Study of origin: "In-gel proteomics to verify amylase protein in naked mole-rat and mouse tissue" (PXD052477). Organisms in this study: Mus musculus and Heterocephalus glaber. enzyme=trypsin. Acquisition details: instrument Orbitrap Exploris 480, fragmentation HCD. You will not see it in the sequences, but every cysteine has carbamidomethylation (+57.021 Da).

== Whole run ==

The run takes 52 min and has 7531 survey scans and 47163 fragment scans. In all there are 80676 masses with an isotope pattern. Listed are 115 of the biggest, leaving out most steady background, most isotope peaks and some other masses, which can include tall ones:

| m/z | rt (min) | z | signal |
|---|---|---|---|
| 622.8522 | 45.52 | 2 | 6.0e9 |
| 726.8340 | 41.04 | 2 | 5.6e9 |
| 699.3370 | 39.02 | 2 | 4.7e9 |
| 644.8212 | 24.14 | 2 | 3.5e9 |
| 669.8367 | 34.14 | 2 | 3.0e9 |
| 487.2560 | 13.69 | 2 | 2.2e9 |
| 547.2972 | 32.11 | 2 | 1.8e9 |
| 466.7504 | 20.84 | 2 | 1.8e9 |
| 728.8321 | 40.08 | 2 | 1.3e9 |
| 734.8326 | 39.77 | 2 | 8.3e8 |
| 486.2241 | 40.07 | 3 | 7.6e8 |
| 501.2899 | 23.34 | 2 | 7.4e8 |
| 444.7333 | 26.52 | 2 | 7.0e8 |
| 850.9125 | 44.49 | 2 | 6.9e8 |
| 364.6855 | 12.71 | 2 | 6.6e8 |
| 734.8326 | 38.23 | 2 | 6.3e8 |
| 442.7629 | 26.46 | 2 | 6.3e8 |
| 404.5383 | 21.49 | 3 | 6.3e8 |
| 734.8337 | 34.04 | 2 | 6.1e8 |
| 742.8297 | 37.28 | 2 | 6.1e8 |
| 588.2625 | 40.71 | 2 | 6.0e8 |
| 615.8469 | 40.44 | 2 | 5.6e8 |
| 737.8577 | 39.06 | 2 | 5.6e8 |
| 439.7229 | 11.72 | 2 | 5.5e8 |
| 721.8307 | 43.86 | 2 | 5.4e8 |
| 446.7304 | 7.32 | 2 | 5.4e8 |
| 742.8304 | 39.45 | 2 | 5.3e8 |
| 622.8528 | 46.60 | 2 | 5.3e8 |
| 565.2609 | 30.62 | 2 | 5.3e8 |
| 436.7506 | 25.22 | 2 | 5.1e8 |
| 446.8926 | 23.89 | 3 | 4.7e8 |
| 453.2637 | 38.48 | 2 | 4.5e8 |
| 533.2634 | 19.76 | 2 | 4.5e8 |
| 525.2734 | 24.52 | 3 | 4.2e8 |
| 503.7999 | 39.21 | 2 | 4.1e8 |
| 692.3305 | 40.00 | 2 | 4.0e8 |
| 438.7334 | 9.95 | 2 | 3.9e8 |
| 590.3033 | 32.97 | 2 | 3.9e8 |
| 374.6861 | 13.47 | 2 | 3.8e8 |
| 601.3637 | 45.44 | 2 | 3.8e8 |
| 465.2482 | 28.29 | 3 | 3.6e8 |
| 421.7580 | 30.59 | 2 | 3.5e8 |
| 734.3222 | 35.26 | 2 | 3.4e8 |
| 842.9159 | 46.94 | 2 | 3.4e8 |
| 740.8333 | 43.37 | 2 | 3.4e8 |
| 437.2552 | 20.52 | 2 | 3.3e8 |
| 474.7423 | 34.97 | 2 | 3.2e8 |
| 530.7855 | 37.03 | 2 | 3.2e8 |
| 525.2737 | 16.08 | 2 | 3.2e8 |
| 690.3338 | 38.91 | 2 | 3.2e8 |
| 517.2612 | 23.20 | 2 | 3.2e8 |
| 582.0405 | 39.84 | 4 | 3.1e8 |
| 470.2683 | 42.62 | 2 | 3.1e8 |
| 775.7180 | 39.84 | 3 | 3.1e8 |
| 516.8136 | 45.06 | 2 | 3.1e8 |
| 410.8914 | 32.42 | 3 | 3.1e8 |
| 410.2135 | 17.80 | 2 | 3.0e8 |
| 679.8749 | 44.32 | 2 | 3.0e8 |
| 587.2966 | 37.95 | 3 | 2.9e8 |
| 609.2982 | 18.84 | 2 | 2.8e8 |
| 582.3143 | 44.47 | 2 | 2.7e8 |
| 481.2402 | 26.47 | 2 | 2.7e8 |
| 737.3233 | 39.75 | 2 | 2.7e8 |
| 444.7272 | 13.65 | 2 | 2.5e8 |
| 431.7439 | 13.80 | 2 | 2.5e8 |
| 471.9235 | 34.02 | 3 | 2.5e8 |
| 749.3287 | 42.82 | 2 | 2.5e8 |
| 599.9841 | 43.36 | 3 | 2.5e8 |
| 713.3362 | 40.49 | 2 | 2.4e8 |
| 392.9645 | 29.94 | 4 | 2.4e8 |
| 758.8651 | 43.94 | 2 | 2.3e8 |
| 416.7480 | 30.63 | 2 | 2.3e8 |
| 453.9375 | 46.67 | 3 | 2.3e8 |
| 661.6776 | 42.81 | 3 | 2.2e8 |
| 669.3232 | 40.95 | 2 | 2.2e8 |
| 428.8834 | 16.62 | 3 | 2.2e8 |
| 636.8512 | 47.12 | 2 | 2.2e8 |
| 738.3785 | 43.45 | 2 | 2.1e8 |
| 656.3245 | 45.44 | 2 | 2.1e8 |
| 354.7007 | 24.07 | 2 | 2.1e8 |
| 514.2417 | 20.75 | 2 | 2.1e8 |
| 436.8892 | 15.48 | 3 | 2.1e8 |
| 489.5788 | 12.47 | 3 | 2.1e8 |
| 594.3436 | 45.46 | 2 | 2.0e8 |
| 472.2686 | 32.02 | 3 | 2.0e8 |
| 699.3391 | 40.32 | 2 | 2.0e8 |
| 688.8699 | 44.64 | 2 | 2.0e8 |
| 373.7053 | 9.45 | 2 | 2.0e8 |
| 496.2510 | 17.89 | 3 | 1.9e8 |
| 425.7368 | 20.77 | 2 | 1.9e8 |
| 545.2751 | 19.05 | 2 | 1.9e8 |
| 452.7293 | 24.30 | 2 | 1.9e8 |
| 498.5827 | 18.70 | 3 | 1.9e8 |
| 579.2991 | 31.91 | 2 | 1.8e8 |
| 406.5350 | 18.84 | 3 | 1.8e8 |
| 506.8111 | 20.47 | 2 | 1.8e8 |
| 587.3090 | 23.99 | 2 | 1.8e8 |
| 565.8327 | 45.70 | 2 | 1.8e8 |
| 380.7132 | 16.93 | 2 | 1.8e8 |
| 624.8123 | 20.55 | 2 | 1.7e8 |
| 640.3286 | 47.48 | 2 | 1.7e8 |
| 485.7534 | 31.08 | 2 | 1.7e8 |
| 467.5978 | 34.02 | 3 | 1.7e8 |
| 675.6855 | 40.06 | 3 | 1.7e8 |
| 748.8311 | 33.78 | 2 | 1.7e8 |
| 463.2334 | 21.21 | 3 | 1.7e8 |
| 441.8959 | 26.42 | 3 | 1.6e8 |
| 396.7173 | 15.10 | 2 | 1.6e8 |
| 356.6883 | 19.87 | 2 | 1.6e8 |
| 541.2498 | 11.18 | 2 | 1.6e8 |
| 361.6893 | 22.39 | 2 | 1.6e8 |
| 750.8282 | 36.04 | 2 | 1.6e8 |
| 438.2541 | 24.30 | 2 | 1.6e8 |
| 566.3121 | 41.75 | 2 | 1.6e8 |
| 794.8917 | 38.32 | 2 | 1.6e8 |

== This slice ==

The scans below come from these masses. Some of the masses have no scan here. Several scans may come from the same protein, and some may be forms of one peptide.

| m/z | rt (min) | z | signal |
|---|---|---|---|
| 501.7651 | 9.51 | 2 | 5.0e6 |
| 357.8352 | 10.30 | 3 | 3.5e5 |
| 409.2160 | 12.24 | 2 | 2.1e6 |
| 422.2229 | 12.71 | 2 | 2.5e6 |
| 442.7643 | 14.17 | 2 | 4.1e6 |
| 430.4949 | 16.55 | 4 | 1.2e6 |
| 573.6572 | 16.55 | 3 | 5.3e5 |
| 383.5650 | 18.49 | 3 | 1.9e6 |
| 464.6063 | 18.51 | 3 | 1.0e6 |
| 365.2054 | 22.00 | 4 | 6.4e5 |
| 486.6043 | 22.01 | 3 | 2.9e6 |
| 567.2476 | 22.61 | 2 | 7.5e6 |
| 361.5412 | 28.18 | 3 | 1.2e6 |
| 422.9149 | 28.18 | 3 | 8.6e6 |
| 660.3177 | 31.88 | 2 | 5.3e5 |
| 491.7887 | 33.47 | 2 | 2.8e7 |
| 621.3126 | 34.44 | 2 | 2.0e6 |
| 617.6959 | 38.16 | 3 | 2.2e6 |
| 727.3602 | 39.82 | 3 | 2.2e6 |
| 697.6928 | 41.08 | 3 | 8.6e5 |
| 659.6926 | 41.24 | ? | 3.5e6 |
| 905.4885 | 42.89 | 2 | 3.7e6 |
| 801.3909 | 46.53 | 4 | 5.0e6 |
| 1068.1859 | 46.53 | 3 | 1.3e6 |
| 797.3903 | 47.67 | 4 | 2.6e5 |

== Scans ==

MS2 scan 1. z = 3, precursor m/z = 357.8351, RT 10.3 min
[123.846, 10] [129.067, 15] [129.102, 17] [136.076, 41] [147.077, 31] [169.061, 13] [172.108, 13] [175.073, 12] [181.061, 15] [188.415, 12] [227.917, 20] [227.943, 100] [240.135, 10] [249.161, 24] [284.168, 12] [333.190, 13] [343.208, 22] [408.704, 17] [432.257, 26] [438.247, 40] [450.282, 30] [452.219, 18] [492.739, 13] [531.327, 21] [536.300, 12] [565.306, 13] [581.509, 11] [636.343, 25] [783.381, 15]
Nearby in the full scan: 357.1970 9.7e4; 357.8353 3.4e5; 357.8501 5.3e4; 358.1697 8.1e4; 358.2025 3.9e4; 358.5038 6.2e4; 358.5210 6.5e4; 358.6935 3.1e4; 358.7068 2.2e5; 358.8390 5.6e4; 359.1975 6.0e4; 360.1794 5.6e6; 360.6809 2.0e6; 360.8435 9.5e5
Peptide call: SSNM[+15.9949]ADFRK
ID confidence: firm
Explained peaks:
y1-H2O: 129.10
a2: 147.08
b2: 175.07
y3: 450.28
y8++: 492.74
y4: 565.31
y5: 636.34
y6: 783.38

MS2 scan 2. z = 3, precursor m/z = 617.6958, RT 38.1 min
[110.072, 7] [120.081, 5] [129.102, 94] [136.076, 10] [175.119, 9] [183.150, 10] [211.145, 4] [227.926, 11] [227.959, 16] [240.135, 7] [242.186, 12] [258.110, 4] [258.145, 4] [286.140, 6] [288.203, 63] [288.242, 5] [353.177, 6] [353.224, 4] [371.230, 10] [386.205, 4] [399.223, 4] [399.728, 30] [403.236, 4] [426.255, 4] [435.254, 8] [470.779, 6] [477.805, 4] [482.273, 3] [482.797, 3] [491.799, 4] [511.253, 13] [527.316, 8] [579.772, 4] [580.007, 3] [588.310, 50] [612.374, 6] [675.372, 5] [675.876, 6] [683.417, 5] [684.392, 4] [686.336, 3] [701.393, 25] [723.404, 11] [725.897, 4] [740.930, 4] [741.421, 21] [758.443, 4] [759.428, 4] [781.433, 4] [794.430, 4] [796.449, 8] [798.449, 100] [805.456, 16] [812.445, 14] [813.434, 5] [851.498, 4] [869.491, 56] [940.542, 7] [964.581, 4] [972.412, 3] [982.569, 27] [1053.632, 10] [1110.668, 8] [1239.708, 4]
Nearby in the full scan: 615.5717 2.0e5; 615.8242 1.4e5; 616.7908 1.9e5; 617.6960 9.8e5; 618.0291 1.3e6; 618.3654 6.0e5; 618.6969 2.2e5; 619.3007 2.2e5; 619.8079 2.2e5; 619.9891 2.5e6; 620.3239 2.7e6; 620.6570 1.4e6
Peptide call: LKELQEKLAPLGQDIR
ID confidence: firm
Explained peaks:
y1: 175.12
int(PL-CO): 183.15
int(PL): 211.15
int(KE-H2O): 240.14
b2: 242.19
int(QE): 258.11
int(KE): 258.15
y2: 288.20
b3-H2O: 353.22
b3: 371.23
y3-NH3: 386.21
y7++: 399.73
y3: 403.24
b7-H2O++: 426.26
b7++: 435.25
b8-H2O++: 482.80
b8++: 491.80
int(PLGQD): 511.25
b9++: 527.32
y5: 588.31
b5: 612.37
y12-H2O++: 675.37
y12-NH3++: 675.88
y12++: 684.39
y6: 701.39
b6-H2O: 723.40
y13++: 740.93
b6: 741.42
y7-NH3: 781.43
y14-H2O++: 796.45
y7: 798.45
y14++: 805.46
b7-H2O: 851.50
y8: 869.49
b8-H2O: 964.58
y9: 982.57
b9: 1053.63
y10: 1110.67
y11: 1239.71

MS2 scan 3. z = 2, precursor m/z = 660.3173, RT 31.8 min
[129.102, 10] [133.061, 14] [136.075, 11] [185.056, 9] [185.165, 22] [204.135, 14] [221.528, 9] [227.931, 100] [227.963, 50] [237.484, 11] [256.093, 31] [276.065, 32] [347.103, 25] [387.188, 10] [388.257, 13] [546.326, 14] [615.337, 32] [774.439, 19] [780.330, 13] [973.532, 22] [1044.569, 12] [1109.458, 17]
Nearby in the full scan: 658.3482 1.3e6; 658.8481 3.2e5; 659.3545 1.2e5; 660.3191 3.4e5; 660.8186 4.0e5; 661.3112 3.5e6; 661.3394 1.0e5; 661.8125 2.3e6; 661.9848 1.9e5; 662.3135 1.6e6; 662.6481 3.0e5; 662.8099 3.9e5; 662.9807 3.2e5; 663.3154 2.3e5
Peptide call: DCAAQLDASALGK
ID confidence: firm
Explained peaks:
y1-H2O: 129.10
y2: 204.14
b2: 276.07
b3: 347.10
int(LDAS): 387.19
y4: 388.26
y6: 546.33
y8: 774.44
y10: 973.53
y11: 1044.57

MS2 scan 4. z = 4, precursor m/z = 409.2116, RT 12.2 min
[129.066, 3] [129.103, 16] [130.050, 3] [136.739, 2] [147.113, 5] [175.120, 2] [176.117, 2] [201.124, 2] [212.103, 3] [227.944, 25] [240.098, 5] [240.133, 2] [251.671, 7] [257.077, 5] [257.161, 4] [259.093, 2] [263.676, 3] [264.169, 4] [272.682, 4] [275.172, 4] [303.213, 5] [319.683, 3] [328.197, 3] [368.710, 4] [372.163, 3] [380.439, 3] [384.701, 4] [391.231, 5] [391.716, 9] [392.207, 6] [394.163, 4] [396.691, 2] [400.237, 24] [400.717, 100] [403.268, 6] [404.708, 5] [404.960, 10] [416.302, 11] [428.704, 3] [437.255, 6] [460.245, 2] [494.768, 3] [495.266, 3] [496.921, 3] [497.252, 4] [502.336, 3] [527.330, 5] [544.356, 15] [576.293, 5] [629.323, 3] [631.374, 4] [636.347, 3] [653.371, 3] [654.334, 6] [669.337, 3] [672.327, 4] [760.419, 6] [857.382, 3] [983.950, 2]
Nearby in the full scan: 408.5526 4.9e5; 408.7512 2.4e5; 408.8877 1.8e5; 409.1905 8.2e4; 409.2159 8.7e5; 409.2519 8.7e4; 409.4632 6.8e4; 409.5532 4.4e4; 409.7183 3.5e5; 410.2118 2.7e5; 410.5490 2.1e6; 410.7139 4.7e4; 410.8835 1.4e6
Peptide call: QQM[+15.9949]NKDLEEVKQK
ID confidence: firm
Explained peaks:
y1-H2O: 129.10
y1: 147.11
b2-NH3: 240.10
y4++: 251.67
y2-H2O: 257.16
y2: 275.17
b6-H2O++: 372.16
y3: 403.27
precursor-H2O++++: 404.71
precursor-NH3++++: 404.96
b7-H2O++: 428.70
y7++: 437.26
y8++: 494.77
y8++ M+1: 495.27
y4: 502.34
y5: 631.37
y6: 760.42
b7-NH3: 857.38

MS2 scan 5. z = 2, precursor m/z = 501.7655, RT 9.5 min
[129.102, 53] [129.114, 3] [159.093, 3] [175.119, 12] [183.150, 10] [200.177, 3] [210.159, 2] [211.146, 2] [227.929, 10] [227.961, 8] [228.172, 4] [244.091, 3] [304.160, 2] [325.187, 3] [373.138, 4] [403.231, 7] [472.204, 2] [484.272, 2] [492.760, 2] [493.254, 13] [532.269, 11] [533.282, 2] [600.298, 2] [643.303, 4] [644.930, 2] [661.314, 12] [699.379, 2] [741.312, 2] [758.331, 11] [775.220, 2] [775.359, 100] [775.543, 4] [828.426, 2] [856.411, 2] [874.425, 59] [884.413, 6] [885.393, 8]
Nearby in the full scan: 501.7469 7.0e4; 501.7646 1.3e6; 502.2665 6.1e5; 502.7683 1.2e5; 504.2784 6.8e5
Peptide call: KVNEEVER
ID confidence: firm
Explained peaks:
immonium R: 129.11
y1: 175.12
a2: 200.18
b2-H2O: 210.16
b2-NH3: 211.15
b2: 228.17
int(NE): 244.09
y2: 304.16
b3-NH3: 325.19
int(NEE): 373.14
y3: 403.23
int(VNEE): 472.20
precursor-H2O++: 492.76
precursor-NH3++: 493.25
y4: 532.27
b5: 600.30
y5-H2O: 643.30
y5: 661.31
b6: 699.38
y6-NH3: 758.33
y6: 775.36
b7: 828.43
y7-H2O: 856.41
y7: 874.43

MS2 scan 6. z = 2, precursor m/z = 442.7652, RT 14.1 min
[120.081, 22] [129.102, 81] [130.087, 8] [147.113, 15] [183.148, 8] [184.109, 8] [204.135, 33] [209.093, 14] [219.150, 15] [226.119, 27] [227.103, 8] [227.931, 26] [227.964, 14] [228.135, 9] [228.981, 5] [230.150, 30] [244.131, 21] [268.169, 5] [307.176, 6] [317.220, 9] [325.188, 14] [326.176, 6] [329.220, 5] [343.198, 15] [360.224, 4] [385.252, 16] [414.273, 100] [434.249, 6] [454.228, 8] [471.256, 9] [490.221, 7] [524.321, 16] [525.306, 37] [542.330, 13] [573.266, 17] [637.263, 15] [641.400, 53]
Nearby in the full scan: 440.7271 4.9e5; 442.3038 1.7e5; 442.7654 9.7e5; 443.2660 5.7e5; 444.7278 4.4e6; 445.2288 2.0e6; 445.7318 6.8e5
Peptide call: DKVQPLGK
ID confidence: firm
Explained peaks:
y1-H2O: 129.10
y1-NH3: 130.09
y1: 147.11
y2: 204.14
b2-H2O: 226.12
b2-NH3: 227.10
int(VQ): 228.14
b2: 244.13
int(PLG): 268.17
y3: 317.22
b3-H2O: 325.19
b3-NH3: 326.18
b3: 343.20
y7++: 385.25
y4: 414.27
precursor-NH3++: 434.25
b4-NH3: 454.23
b4: 471.26
y5-NH3: 525.31
y5: 542.33
y6: 641.40

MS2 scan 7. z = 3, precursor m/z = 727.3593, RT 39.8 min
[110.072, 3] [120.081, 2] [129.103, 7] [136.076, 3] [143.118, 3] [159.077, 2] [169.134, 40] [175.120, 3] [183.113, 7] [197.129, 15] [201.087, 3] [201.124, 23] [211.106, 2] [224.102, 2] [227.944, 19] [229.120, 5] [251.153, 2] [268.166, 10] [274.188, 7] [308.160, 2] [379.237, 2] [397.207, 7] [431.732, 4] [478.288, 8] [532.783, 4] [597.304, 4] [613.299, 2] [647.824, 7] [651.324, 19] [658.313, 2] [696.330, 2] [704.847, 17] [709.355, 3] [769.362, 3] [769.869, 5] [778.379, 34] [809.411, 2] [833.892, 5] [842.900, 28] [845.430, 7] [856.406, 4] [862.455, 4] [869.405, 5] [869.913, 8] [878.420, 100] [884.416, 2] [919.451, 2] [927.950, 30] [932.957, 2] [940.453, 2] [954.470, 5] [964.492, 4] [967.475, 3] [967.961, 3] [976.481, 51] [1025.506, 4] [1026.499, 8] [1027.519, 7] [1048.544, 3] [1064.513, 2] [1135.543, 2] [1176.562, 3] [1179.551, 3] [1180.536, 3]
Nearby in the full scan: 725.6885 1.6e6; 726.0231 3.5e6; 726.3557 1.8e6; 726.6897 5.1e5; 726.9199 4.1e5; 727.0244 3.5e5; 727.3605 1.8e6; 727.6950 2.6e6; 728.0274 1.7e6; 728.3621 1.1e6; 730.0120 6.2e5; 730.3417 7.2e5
Peptide call: EVPVAEFNTETTPATDRFR
ID confidence: firm
Explained peaks:
immonium F: 120.08
int(VP-CO): 169.13
y1: 175.12
int(VP): 197.13
int(AE): 201.09
a2: 201.12
b2-H2O: 211.11
b2: 229.12
int(PVA): 268.17
b3-H2O: 308.16
int(PVAE): 397.21
y7++: 431.73
y3: 478.29
y9++: 532.78
y10++: 597.30
y11++: 647.82
y17+++: 651.32
y12-NH3++: 696.33
y12++: 704.85
y13-NH3++: 769.87
y13++: 778.38
y14-H2O++: 833.89
y14++: 842.90
y7-NH3: 845.43
y7: 862.46
b8-NH3: 869.41
y15-NH3++: 869.91
y15++: 878.42
y16-NH3++: 919.45
y16++: 927.95
y17-H2O++: 967.48
y17-NH3++: 967.96
y17++: 976.48
y10-NH3: 1176.56

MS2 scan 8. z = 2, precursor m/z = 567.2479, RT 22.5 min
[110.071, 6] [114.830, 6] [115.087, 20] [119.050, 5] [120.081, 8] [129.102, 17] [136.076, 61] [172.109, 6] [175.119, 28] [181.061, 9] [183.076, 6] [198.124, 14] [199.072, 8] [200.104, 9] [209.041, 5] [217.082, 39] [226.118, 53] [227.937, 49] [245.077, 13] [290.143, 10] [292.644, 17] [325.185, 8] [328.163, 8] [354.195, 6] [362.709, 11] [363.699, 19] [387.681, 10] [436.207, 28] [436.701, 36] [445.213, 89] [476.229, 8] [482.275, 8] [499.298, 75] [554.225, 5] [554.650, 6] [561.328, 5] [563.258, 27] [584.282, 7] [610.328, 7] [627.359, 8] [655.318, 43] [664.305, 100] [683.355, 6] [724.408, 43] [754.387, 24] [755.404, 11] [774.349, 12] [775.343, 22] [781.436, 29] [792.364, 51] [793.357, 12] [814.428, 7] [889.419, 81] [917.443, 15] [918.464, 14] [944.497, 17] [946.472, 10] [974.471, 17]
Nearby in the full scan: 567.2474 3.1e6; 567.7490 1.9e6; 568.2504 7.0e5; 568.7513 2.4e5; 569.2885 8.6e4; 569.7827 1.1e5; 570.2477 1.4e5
Peptide call: DEPQTSWDR
ID confidence: firm
Explained peaks:
y1: 175.12
int(PQ-CO): 198.12
a2: 217.08
int(PQ): 226.12
b2: 245.08
y2: 290.14
y6-H2O++: 387.68
y7-H2O++: 436.21
y7-NH3++: 436.70
y7++: 445.21
y3: 476.23
y4: 563.26
y5: 664.31
y6-H2O: 774.35
y6-NH3: 775.34
y6: 792.36
y7: 889.42

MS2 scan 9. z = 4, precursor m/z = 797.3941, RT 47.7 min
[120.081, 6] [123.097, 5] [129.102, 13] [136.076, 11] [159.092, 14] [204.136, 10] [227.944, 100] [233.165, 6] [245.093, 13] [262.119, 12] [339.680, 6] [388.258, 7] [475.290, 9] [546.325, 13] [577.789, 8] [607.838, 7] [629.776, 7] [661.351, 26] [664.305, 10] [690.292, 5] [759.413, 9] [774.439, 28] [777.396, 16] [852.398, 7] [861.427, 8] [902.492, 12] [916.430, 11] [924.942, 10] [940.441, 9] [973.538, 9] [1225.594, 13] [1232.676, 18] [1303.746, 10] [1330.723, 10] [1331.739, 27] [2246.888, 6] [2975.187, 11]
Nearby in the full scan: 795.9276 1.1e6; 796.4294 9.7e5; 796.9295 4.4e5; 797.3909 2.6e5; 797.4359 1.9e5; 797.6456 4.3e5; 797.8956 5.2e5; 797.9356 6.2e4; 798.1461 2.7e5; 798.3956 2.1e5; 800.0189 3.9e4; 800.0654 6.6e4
Compared with scan 3, the neutral mass is about 1866.93 Da heavier. Recurring here: that scan's y2, y4, y6, y8 and y10.
Peptide call: MKDFAALYVDAIQESGKDCAAQLDASALGK
ID confidence: good
Explained peaks:
immonium F: 120.08
y1-H2O: 129.10
immonium Y: 136.08
y2: 204.14
y4: 388.26
y5: 475.29
y6: 546.33
b10++: 577.79
y7: 661.35
b6: 664.31
y8: 774.44
b7: 777.40
y17-NH3++: 852.40
b16-H2O++: 861.43
y9: 902.49
y18-NH3++: 916.43
y18++: 924.94
y10: 973.54
b11: 1225.59

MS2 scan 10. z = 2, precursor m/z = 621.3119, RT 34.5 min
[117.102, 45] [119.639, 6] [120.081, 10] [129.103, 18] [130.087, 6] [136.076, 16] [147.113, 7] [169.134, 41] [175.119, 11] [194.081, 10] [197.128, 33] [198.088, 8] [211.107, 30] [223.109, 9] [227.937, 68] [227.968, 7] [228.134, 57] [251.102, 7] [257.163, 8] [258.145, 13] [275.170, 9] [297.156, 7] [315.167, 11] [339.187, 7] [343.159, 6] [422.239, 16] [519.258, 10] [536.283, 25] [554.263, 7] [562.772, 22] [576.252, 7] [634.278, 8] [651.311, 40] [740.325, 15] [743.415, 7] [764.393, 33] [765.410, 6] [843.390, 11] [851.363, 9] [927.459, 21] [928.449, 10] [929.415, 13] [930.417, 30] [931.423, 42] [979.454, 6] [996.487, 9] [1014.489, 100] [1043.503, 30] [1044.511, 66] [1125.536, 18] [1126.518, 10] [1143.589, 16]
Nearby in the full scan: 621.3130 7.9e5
Peptide call: VQSYLDNFQK
ID confidence: firm
Explained peaks:
immonium F: 120.08
y1-H2O: 129.10
y1-NH3: 130.09
immonium Y: 136.08
y1: 147.11
b2-NH3: 211.11
int(SY-CO): 223.11
b2: 228.13
int(SY): 251.10
y2-H2O: 257.16
y2-NH3: 258.15
y2: 275.17
b3-H2O: 297.16
b3: 315.17
int(LDN): 343.16
y3: 422.24
y4-NH3: 519.26
y4: 536.28
y9-H2O++: 562.77
y5-NH3: 634.28
y5: 651.31
y6: 764.39
y7: 927.46
y8-H2O: 996.49
y8: 1014.49

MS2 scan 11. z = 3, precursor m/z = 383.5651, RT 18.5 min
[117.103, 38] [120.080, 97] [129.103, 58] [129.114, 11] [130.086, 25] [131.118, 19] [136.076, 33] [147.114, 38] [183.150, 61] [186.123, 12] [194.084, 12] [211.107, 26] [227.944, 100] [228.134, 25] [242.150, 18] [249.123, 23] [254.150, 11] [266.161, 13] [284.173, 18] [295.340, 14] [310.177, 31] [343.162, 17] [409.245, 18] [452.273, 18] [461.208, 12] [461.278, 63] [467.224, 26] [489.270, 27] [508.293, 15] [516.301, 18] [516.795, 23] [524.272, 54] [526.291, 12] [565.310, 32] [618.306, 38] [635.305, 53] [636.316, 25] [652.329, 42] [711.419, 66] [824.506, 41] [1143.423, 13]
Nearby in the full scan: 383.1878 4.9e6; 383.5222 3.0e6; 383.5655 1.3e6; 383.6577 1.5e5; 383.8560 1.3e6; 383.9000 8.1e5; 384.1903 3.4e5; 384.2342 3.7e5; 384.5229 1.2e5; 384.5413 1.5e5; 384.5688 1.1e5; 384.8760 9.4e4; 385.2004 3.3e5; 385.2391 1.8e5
Peptide call: VQPLGKELHK
ID confidence: firm
Explained peaks:
y1-H2O: 129.10
y1-NH3: 130.09
y1: 147.11
b2-NH3: 211.11
b2: 228.13
y2-H2O: 266.16
y2: 284.17
y8-H2O++: 452.27
y8++: 461.28
y4-H2O: 508.29
y9-H2O++: 516.30
y9-NH3++: 516.80
y4: 526.29
y6: 711.42
y7: 824.51

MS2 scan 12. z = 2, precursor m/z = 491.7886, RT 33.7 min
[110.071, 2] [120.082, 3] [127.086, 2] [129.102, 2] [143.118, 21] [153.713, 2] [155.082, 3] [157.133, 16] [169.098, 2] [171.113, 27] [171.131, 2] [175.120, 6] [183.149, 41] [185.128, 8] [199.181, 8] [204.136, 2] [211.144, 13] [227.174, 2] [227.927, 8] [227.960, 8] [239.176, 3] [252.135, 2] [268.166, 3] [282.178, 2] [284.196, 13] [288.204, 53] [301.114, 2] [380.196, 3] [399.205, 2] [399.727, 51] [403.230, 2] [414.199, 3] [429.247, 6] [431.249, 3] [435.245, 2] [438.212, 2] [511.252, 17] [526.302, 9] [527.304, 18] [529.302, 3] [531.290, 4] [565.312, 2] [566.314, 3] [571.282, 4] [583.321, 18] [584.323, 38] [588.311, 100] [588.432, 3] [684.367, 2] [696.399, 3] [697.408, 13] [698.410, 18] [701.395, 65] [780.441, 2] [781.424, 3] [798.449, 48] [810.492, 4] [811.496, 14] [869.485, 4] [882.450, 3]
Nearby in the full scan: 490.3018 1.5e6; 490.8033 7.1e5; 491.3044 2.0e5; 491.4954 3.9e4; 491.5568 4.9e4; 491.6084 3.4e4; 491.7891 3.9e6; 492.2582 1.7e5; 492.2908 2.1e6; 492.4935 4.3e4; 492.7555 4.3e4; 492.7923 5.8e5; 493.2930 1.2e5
Compared with scan 2, this peptide measures about 868.50 Da lighter. Recurring here: scan 2's y1, y2, y3, y5, y6, y7, y7++ and y8. Moved by the same mass: that scan's b9 to 185.13 (b2 here).
Peptide call: LAPLGQDIR
ID confidence: firm
Explained peaks:
a2: 157.13
int(AP): 169.10
y1: 175.12
int(PL-CO): 183.15
b2: 185.13
int(PL): 211.14
int(PLG): 268.17
b3: 282.18
y2: 288.20
int(GQD): 301.11
y7++: 399.73
y3: 403.23
int(LGQD): 414.20
y8++: 435.25
int(PLGQD): 511.25
y4: 531.29
y5-NH3: 571.28
y5: 588.31
y6-NH3: 684.37
y6: 701.40
y7-H2O: 780.44
y7-NH3: 781.42
y7: 798.45
y8: 869.49
Probable second peptide in the scan: AVLLGPPGAGK (2+, m/z 490.30): b2 171.11, y2 204.14, b3 284.20, y5 429.25, y6 526.30, y7 583.32

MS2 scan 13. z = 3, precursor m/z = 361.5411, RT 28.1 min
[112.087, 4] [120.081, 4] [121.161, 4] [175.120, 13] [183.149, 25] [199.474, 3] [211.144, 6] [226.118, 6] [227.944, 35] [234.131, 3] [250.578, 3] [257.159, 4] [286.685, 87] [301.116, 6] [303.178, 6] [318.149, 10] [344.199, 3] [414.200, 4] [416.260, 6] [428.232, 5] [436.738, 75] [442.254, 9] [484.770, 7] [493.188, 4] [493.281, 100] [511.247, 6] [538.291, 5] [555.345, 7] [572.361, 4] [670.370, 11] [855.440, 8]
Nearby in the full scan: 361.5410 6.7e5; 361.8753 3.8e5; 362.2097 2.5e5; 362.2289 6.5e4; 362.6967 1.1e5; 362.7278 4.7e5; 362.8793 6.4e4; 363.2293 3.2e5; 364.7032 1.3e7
Peptide call: PLGQDIRQR
ID confidence: firm
Explained peaks:
immonium R-NH3: 112.09
y1: 175.12
a2: 183.15
b2: 211.14
y4++: 286.69
int(GQD): 301.12
y2: 303.18
y5++: 344.20
int(LGQD): 414.20
y7-NH3++: 428.23
y7++: 436.74
y3-NH3: 442.25
y8-NH3++: 484.77
y8++: 493.28
b5: 511.25
y4: 572.36
y5-NH3: 670.37
y7-NH3: 855.44

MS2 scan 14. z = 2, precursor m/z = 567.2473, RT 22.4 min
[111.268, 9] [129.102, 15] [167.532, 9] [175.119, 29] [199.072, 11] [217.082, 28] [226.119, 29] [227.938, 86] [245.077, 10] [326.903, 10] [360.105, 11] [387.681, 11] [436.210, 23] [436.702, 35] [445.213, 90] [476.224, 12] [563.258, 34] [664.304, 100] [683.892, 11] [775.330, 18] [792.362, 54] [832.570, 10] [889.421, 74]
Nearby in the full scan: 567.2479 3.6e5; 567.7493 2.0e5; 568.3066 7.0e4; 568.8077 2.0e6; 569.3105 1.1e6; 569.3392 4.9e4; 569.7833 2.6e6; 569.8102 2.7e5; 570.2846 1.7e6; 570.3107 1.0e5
The same precursor as scan 8 and at about the same time. The peaks in common include scan 8's b2, y1, y3, y4, y5, y6, y7 and y7++.
Peptide call: DEPQTSWDR
ID confidence: firm
Explained peaks:
y1: 175.12
a2: 217.08
int(PQ): 226.12
b2: 245.08
y6-H2O++: 387.68
y7-H2O++: 436.21
y7-NH3++: 436.70
y7++: 445.21
y3: 476.22
y4: 563.26
y5: 664.30
y6-NH3: 775.33
y6: 792.36
y7: 889.42

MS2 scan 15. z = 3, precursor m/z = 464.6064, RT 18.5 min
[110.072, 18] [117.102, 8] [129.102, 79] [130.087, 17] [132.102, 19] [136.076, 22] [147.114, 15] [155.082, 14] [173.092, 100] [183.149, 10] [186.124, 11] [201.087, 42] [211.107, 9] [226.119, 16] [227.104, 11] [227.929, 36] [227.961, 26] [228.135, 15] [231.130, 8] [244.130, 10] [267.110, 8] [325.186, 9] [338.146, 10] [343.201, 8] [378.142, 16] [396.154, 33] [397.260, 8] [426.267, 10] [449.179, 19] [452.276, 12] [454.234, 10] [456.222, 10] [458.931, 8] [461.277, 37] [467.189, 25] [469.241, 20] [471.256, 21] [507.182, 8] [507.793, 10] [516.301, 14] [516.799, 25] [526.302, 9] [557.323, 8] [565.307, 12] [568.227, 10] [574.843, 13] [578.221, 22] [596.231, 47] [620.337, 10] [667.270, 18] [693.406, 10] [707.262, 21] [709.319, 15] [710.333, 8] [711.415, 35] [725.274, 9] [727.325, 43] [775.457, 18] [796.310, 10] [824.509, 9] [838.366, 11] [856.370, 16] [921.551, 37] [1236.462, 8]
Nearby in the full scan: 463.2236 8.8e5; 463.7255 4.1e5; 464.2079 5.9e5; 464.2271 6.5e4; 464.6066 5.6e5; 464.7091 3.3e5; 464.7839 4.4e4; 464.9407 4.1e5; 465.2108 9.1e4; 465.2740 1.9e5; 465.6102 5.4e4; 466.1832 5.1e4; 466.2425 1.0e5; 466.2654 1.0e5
Against scan 11, the neutral mass is about 243.12 Da heavier. Recurring here: that scan's y1, y4, y6, y7 and y8++. Shifted by that mass: scan 11's b2 to 471.26 (b4 here).
Peptide call: DKVQPLGKELHK
ID confidence: firm
Explained peaks:
immonium H: 110.07
y1-H2O: 129.10
y1-NH3: 130.09
y1: 147.11
b2-H2O: 226.12
b2-NH3: 227.10
b2: 244.13
b3-H2O: 325.19
b3: 343.20
y3: 397.26
y11+++: 426.27
y8-H2O++: 452.28
b4-NH3: 454.23
precursor-NH3+++: 458.93
y8++: 461.28
b4: 471.26
y9-H2O++: 516.30
y9-NH3++: 516.80
y4: 526.30
y10++: 574.84
y6-H2O: 693.41
y6: 711.42
y7: 824.51
y8: 921.55

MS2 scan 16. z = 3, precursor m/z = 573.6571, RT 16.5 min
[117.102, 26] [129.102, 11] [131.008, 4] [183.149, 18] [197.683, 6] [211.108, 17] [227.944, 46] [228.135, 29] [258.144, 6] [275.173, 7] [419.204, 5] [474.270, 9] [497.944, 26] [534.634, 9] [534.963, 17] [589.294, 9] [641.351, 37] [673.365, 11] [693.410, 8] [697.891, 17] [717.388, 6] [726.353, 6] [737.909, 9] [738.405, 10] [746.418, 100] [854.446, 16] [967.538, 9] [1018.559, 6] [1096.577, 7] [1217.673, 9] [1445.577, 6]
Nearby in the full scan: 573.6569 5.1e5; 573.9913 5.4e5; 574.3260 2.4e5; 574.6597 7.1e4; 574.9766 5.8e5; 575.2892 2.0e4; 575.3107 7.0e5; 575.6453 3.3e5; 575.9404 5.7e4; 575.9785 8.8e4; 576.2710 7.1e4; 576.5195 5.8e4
Against scan 11, the neutral mass is about 570.28 Da heavier. The peaks in common include that scan's b2. Moved by the same mass, divided by the ion's charge: scan 11's y1 to 717.39 (y6 here), y2 to 854.45 (y7 here), y4 to 1096.58 (y9 here), y8++ to 746.42 (y13++ here).
Peptide call: VQPLGKELHKDAQQK
ID confidence: firm
Explained peaks:
y1-H2O: 129.10
b2-NH3: 211.11
b2: 228.14
y2-NH3: 258.14
y2: 275.17
y4: 474.27
y5: 589.29
y11++: 641.35
y12++: 697.89
y6: 717.39
y13-NH3++: 737.91
y13-NH3++ M+1: 738.41
y13++: 746.42
y7: 854.45
y8: 967.54
y9: 1096.58

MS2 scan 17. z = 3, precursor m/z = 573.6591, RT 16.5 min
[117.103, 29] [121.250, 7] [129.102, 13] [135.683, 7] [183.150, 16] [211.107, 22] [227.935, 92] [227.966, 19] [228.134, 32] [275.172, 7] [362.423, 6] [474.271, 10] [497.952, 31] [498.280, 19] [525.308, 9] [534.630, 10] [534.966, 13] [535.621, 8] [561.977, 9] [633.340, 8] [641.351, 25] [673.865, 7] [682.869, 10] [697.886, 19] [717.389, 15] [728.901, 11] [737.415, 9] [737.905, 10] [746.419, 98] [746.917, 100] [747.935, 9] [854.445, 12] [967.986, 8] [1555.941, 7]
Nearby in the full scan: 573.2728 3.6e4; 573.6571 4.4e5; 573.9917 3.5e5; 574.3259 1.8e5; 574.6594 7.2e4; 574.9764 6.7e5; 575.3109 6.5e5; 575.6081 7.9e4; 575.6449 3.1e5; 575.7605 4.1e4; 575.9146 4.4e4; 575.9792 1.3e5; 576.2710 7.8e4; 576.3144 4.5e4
The same precursor as scan 16 and at about the same time. The peaks in common include that scan's b2, y2, y4, y6, y7, y11++, y12++ and y13++.
Peptide call: VQPLGKELHKDAQQK
ID confidence: firm
Explained peaks:
y1-H2O: 129.10
b2-NH3: 211.11
b2: 228.13
y2: 275.17
y4: 474.27
y11++: 641.35
y12++: 697.89
y6: 717.39
y13-H2O++: 737.42
y13-NH3++: 737.91
y13++: 746.42
y13++ M+1: 746.92
y7: 854.45

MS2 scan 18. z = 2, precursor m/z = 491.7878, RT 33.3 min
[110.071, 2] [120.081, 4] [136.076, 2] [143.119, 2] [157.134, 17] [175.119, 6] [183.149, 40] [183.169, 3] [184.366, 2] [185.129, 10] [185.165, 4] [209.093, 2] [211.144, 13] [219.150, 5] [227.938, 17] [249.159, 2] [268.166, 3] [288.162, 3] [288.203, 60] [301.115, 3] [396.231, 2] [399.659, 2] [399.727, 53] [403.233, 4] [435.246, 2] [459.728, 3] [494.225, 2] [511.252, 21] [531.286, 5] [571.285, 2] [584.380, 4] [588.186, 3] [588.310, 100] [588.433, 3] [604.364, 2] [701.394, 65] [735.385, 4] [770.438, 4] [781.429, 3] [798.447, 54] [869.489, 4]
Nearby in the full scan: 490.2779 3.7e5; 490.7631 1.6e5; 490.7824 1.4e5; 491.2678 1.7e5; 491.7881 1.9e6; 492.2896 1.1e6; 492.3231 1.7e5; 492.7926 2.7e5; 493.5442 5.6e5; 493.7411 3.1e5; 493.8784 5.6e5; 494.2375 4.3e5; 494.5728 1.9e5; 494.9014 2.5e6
The same precursor as scan 12 and at about the same time. Shared peaks include that scan's y3, y4, y5, y6, y7, y7++, y8 and y8++.
Peptide call: LAPLGQDIR
ID confidence: firm
Explained peaks:
a2: 157.13
y1: 175.12
int(PL-CO): 183.15
b2: 185.13
int(PL): 211.14
int(PLG): 268.17
y2: 288.20
int(GQD): 301.12
y7++: 399.73
y3: 403.23
y8++: 435.25
int(PLGQD): 511.25
y4: 531.29
y5-NH3: 571.29
y5: 588.31
y6: 701.39
y7: 798.45
y8: 869.49

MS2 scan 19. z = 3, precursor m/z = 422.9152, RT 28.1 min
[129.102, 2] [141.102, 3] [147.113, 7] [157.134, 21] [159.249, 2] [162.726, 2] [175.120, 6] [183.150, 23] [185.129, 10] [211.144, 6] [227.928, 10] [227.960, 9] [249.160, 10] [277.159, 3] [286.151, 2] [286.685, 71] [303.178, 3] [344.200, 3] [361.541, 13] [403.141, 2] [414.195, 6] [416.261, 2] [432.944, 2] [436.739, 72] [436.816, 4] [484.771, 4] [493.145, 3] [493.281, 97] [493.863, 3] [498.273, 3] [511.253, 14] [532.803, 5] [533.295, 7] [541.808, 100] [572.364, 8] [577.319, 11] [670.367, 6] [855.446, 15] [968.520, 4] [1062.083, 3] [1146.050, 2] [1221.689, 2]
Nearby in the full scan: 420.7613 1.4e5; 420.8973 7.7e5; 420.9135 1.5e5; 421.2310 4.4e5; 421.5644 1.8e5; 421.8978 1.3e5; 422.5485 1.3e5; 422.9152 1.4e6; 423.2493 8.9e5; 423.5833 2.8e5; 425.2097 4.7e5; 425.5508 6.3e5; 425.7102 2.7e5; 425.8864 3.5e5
Compared with scan 13, the neutral mass is about 184.12 Da heavier. The two peak together, so the shorter may have broken off the longer in the ion source. Recurring here: that scan's y1, y2, y4, y4++, y5++, y7++ and y8++.
Peptide call: LAPLGQDIRQR
ID confidence: firm
Explained peaks:
a2: 157.13
y1: 175.12
int(PL-CO): 183.15
b2: 185.13
int(PL): 211.14
y2-NH3: 286.15
y4++: 286.69
y2: 303.18
y5++: 344.20
y9+++: 361.54
y7++: 436.74
y8-NH3++: 484.77
y8++: 493.28
int(PLGQD): 511.25
y9-H2O++: 532.80
y9-NH3++: 533.30
y9++: 541.81
y4: 572.36
y5-NH3: 670.37
y7-NH3: 855.45
y8-NH3: 968.52

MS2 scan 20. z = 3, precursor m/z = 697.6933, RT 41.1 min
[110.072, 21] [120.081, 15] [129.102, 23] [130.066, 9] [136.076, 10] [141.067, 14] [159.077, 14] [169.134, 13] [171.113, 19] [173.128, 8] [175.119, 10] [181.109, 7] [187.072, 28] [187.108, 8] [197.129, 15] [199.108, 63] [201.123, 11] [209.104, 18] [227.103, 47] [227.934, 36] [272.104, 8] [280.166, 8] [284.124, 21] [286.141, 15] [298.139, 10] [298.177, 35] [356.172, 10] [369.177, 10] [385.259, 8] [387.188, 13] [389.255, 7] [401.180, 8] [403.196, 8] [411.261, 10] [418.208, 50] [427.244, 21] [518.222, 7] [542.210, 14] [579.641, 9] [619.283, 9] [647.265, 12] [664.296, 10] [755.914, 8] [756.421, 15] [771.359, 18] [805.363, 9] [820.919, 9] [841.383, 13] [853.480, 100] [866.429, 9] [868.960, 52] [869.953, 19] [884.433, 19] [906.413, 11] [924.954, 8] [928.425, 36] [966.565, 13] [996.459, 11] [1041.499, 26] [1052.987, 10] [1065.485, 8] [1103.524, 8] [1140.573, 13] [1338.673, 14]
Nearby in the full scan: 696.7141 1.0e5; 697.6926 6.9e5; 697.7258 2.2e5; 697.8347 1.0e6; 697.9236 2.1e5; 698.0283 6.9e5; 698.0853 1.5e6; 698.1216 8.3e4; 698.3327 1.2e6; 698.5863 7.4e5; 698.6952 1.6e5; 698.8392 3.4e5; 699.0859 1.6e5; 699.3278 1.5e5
Peptide call: GAPEPEAEDTKIPLEELPR
ID confidence: good
Explained peaks:
y1: 175.12
int(APE): 298.14
y3: 385.26
y7++: 427.24
int(PEAED): 542.21
y13++: 755.91
y6: 756.42
y7: 853.48
y15++: 868.96
y8: 966.57

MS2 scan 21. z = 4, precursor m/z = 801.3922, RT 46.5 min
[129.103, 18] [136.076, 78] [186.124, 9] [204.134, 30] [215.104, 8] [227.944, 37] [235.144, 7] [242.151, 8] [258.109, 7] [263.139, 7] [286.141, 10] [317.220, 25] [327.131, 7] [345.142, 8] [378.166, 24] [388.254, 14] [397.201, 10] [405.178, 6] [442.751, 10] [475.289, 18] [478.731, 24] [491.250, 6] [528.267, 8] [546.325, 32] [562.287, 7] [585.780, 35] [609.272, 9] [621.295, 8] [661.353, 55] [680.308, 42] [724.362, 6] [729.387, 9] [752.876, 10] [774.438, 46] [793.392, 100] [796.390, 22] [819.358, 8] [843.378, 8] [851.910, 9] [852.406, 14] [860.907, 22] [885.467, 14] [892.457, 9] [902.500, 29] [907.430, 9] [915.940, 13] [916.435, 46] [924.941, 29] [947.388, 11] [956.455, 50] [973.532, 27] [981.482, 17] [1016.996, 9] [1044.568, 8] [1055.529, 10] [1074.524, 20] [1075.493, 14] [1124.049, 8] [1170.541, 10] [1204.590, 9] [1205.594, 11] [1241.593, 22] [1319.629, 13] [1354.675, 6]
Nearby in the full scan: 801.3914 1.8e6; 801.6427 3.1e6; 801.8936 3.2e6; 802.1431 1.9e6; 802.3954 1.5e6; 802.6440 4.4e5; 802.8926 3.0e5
Against scan 9, this peptide measures about 15.99 Da heavier. Recurring here: that scan's y4, y5, y6, y7, y8, y9, y10 and y18++. Shifted by that mass, divided by the ion's charge: that scan's b6 to 680.31, b7 to 793.39, b10++ to 585.78, b11 to 1241.59.
Peptide call: M[+15.9949]KDFAALYVDAIQESGKDCAAQLDASALGK
ID confidence: firm
Explained peaks:
y1-H2O: 129.10
immonium Y: 136.08
y2-H2O: 186.12
y2: 204.13
int(VD): 215.10
int(YV-CO): 235.14
int(IQ): 242.15
int(QE): 258.11
int(YV): 263.14
int(VDA): 286.14
y3: 317.22
int(QES-H2O): 327.13
int(QES): 345.14
int(YVD): 378.17
y4: 388.25
b7++: 397.20
int(DFAA): 405.18
y9-H2O++: 442.75
y5: 475.29
b8++: 478.73
int(LYVD): 491.25
b9++: 528.27
y6: 546.33
b10++: 585.78
b5: 609.27
b11++: 621.30
y7: 661.35
b6: 680.31
y14++: 724.36
y15++: 752.88
y8: 774.44
b7: 793.39
y16++: 796.39
y17-H2O++: 851.91
y17-NH3++: 852.41
y17++: 860.91
y9-NH3: 885.47
b8-CH4SO: 892.46
y9: 902.50
y18-H2O++: 915.94
y18-NH3++: 916.44
y18++: 924.94
b8: 956.46
y10: 973.53
y19++: 981.48
y20++: 1017.00
y11: 1044.57
b9: 1055.53
y21++: 1074.52
y22++: 1124.05
b10: 1170.54
y12: 1204.59
y23++: 1205.59
b11: 1241.59
y13: 1319.63
b12: 1354.68

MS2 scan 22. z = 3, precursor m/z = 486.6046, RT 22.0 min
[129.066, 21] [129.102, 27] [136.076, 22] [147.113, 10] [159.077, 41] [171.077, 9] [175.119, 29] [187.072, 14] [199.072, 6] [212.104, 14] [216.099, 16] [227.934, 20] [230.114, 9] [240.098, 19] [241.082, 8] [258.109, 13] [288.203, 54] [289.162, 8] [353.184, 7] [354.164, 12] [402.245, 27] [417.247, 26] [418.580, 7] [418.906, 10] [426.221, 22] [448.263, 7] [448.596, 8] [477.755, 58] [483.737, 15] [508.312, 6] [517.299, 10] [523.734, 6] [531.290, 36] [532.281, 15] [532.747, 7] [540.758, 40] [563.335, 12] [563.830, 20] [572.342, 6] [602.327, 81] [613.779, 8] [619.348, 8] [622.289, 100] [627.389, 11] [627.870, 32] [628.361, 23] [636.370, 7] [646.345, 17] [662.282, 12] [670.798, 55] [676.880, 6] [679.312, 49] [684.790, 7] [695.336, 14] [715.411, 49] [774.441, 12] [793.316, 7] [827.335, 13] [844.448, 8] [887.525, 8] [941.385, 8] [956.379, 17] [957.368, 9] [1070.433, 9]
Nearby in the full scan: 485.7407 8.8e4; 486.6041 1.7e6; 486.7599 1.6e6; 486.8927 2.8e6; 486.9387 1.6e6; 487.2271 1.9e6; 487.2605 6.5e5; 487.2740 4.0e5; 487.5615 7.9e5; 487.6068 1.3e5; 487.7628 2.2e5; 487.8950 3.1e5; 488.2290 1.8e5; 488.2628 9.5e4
Peptide call: DAQQKLKELQEK
ID confidence: good
Explained peaks:
y1-H2O: 129.10
y1: 147.11
a2: 159.08
b2: 187.07
y11+++: 448.26
y11+++ M+1: 448.60
y8++: 508.31
y4: 517.30
y9-H2O++: 563.34
y9-NH3++: 563.83
y9++: 572.34
y10++: 636.37
y5: 646.35
y6: 774.44
y7: 887.53
Probable second peptide in the scan: QEIAEINR (2+, m/z 486.76): y1 175.12, b2 258.11, y2 289.16, y3 402.25, y4 531.29, y5 602.33, y6 715.41

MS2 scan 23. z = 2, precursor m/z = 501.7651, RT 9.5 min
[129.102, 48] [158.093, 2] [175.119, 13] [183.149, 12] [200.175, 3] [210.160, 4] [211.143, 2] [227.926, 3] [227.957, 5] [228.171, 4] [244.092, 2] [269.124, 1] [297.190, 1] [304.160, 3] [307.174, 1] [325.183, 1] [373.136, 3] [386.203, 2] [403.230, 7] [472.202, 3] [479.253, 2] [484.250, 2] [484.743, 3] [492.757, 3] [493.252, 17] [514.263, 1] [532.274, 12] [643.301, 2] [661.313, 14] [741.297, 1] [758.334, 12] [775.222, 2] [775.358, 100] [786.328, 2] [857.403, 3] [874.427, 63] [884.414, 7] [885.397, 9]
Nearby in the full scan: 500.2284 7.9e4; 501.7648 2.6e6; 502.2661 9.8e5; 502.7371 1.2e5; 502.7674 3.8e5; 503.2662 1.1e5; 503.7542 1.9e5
Same precursor as scan 5 and at about the same time. The peaks in common include scan 5's b2, y1, y2, y3, y4, y5, y6 and y7.
Peptide call: KVNEEVER
ID confidence: firm
Explained peaks:
y1-NH3: 158.09
y1: 175.12
a2: 200.18
b2-H2O: 210.16
b2-NH3: 211.14
b2: 228.17
int(NE): 244.09
y2: 304.16
b3-NH3: 325.18
int(NEE): 373.14
y3-NH3: 386.20
y3: 403.23
int(VNEE): 472.20
precursor-H2O++: 492.76
precursor-NH3++: 493.25
y4-H2O: 514.26
y4: 532.27
y5-H2O: 643.30
y5: 661.31
y6-NH3: 758.33
y6: 775.36
y7-NH3: 857.40
y7: 874.43

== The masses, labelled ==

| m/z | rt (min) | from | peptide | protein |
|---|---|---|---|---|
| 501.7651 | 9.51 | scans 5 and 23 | KVNEEVER | Apoa1 |
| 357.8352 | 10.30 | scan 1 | SSNM[+15.9949]ADFRK | Sirt5 |
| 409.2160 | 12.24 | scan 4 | QQM[+15.9949]NKDLEEVKQK | Apoa1 |
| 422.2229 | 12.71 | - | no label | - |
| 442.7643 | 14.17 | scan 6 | DKVQPLGK | Apoa1 |
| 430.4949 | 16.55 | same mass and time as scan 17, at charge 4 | VQPLGKELHKDAQQK | Apoa1 |
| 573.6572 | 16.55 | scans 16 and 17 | VQPLGKELHKDAQQK | Apoa1 |
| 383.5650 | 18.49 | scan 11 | VQPLGKELHK | Apoa1 |
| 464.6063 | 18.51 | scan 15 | DKVQPLGKELHK | Apoa1 |
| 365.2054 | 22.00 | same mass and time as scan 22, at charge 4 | DAQQKLKELQEK | Apoa1 |
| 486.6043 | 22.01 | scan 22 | DAQQKLKELQEK | Apoa1 |
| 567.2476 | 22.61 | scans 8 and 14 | DEPQTSWDR | Apoa1 |
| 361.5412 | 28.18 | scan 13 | PLGQDIRQR | Apoa1 |
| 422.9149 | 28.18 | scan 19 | LAPLGQDIRQR | Apoa1 |
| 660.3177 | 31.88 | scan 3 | DCAAQLDASALGK | Apoa1 |
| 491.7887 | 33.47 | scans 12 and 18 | LAPLGQDIR | Apoa1 |
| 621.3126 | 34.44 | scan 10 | VQSYLDNFQK | Apoa1 |
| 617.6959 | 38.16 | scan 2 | LKELQEKLAPLGQDIR | Apoa1 |
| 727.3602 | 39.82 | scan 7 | EVPVAEFNTETTPATDRFR | Sirt5 |
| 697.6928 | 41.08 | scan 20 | GAPEPEAEDTKIPLEELPR | Sirt5 |
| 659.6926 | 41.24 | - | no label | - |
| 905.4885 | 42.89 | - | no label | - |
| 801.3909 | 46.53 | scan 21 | M[+15.9949]KDFAALYVDAIQESGKDCAAQLDASALGK | Apoa1 |
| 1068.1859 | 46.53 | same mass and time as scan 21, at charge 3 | M[+15.9949]KDFAALYVDAIQESGKDCAAQLDASALGK | Apoa1 |
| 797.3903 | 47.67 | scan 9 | MKDFAALYVDAIQESGKDCAAQLDASALGK | Apoa1 |

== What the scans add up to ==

- Scans 1, 7 and 20: 3 peptides of NAD-dependent protein deacylase sirtuin-5, mitochondrial (Sirt5, G5BN47, Heterocephalus glaber). These scans cover residues 37-45, 188-206 and 268-286 of its 309 residues.
- Scans 2, 3, 4, 5, 6, 8, 9, 10, 11, 12, 13, 14, 15, 16, 17, 18, 19, 21, 22 and 23: 15 peptides of Apolipoprotein A-I (Apoa1, G5BQH5, Heterocephalus glaber). These scans cover residues 25-63, 107-137 and 140-174 of its 264 residues.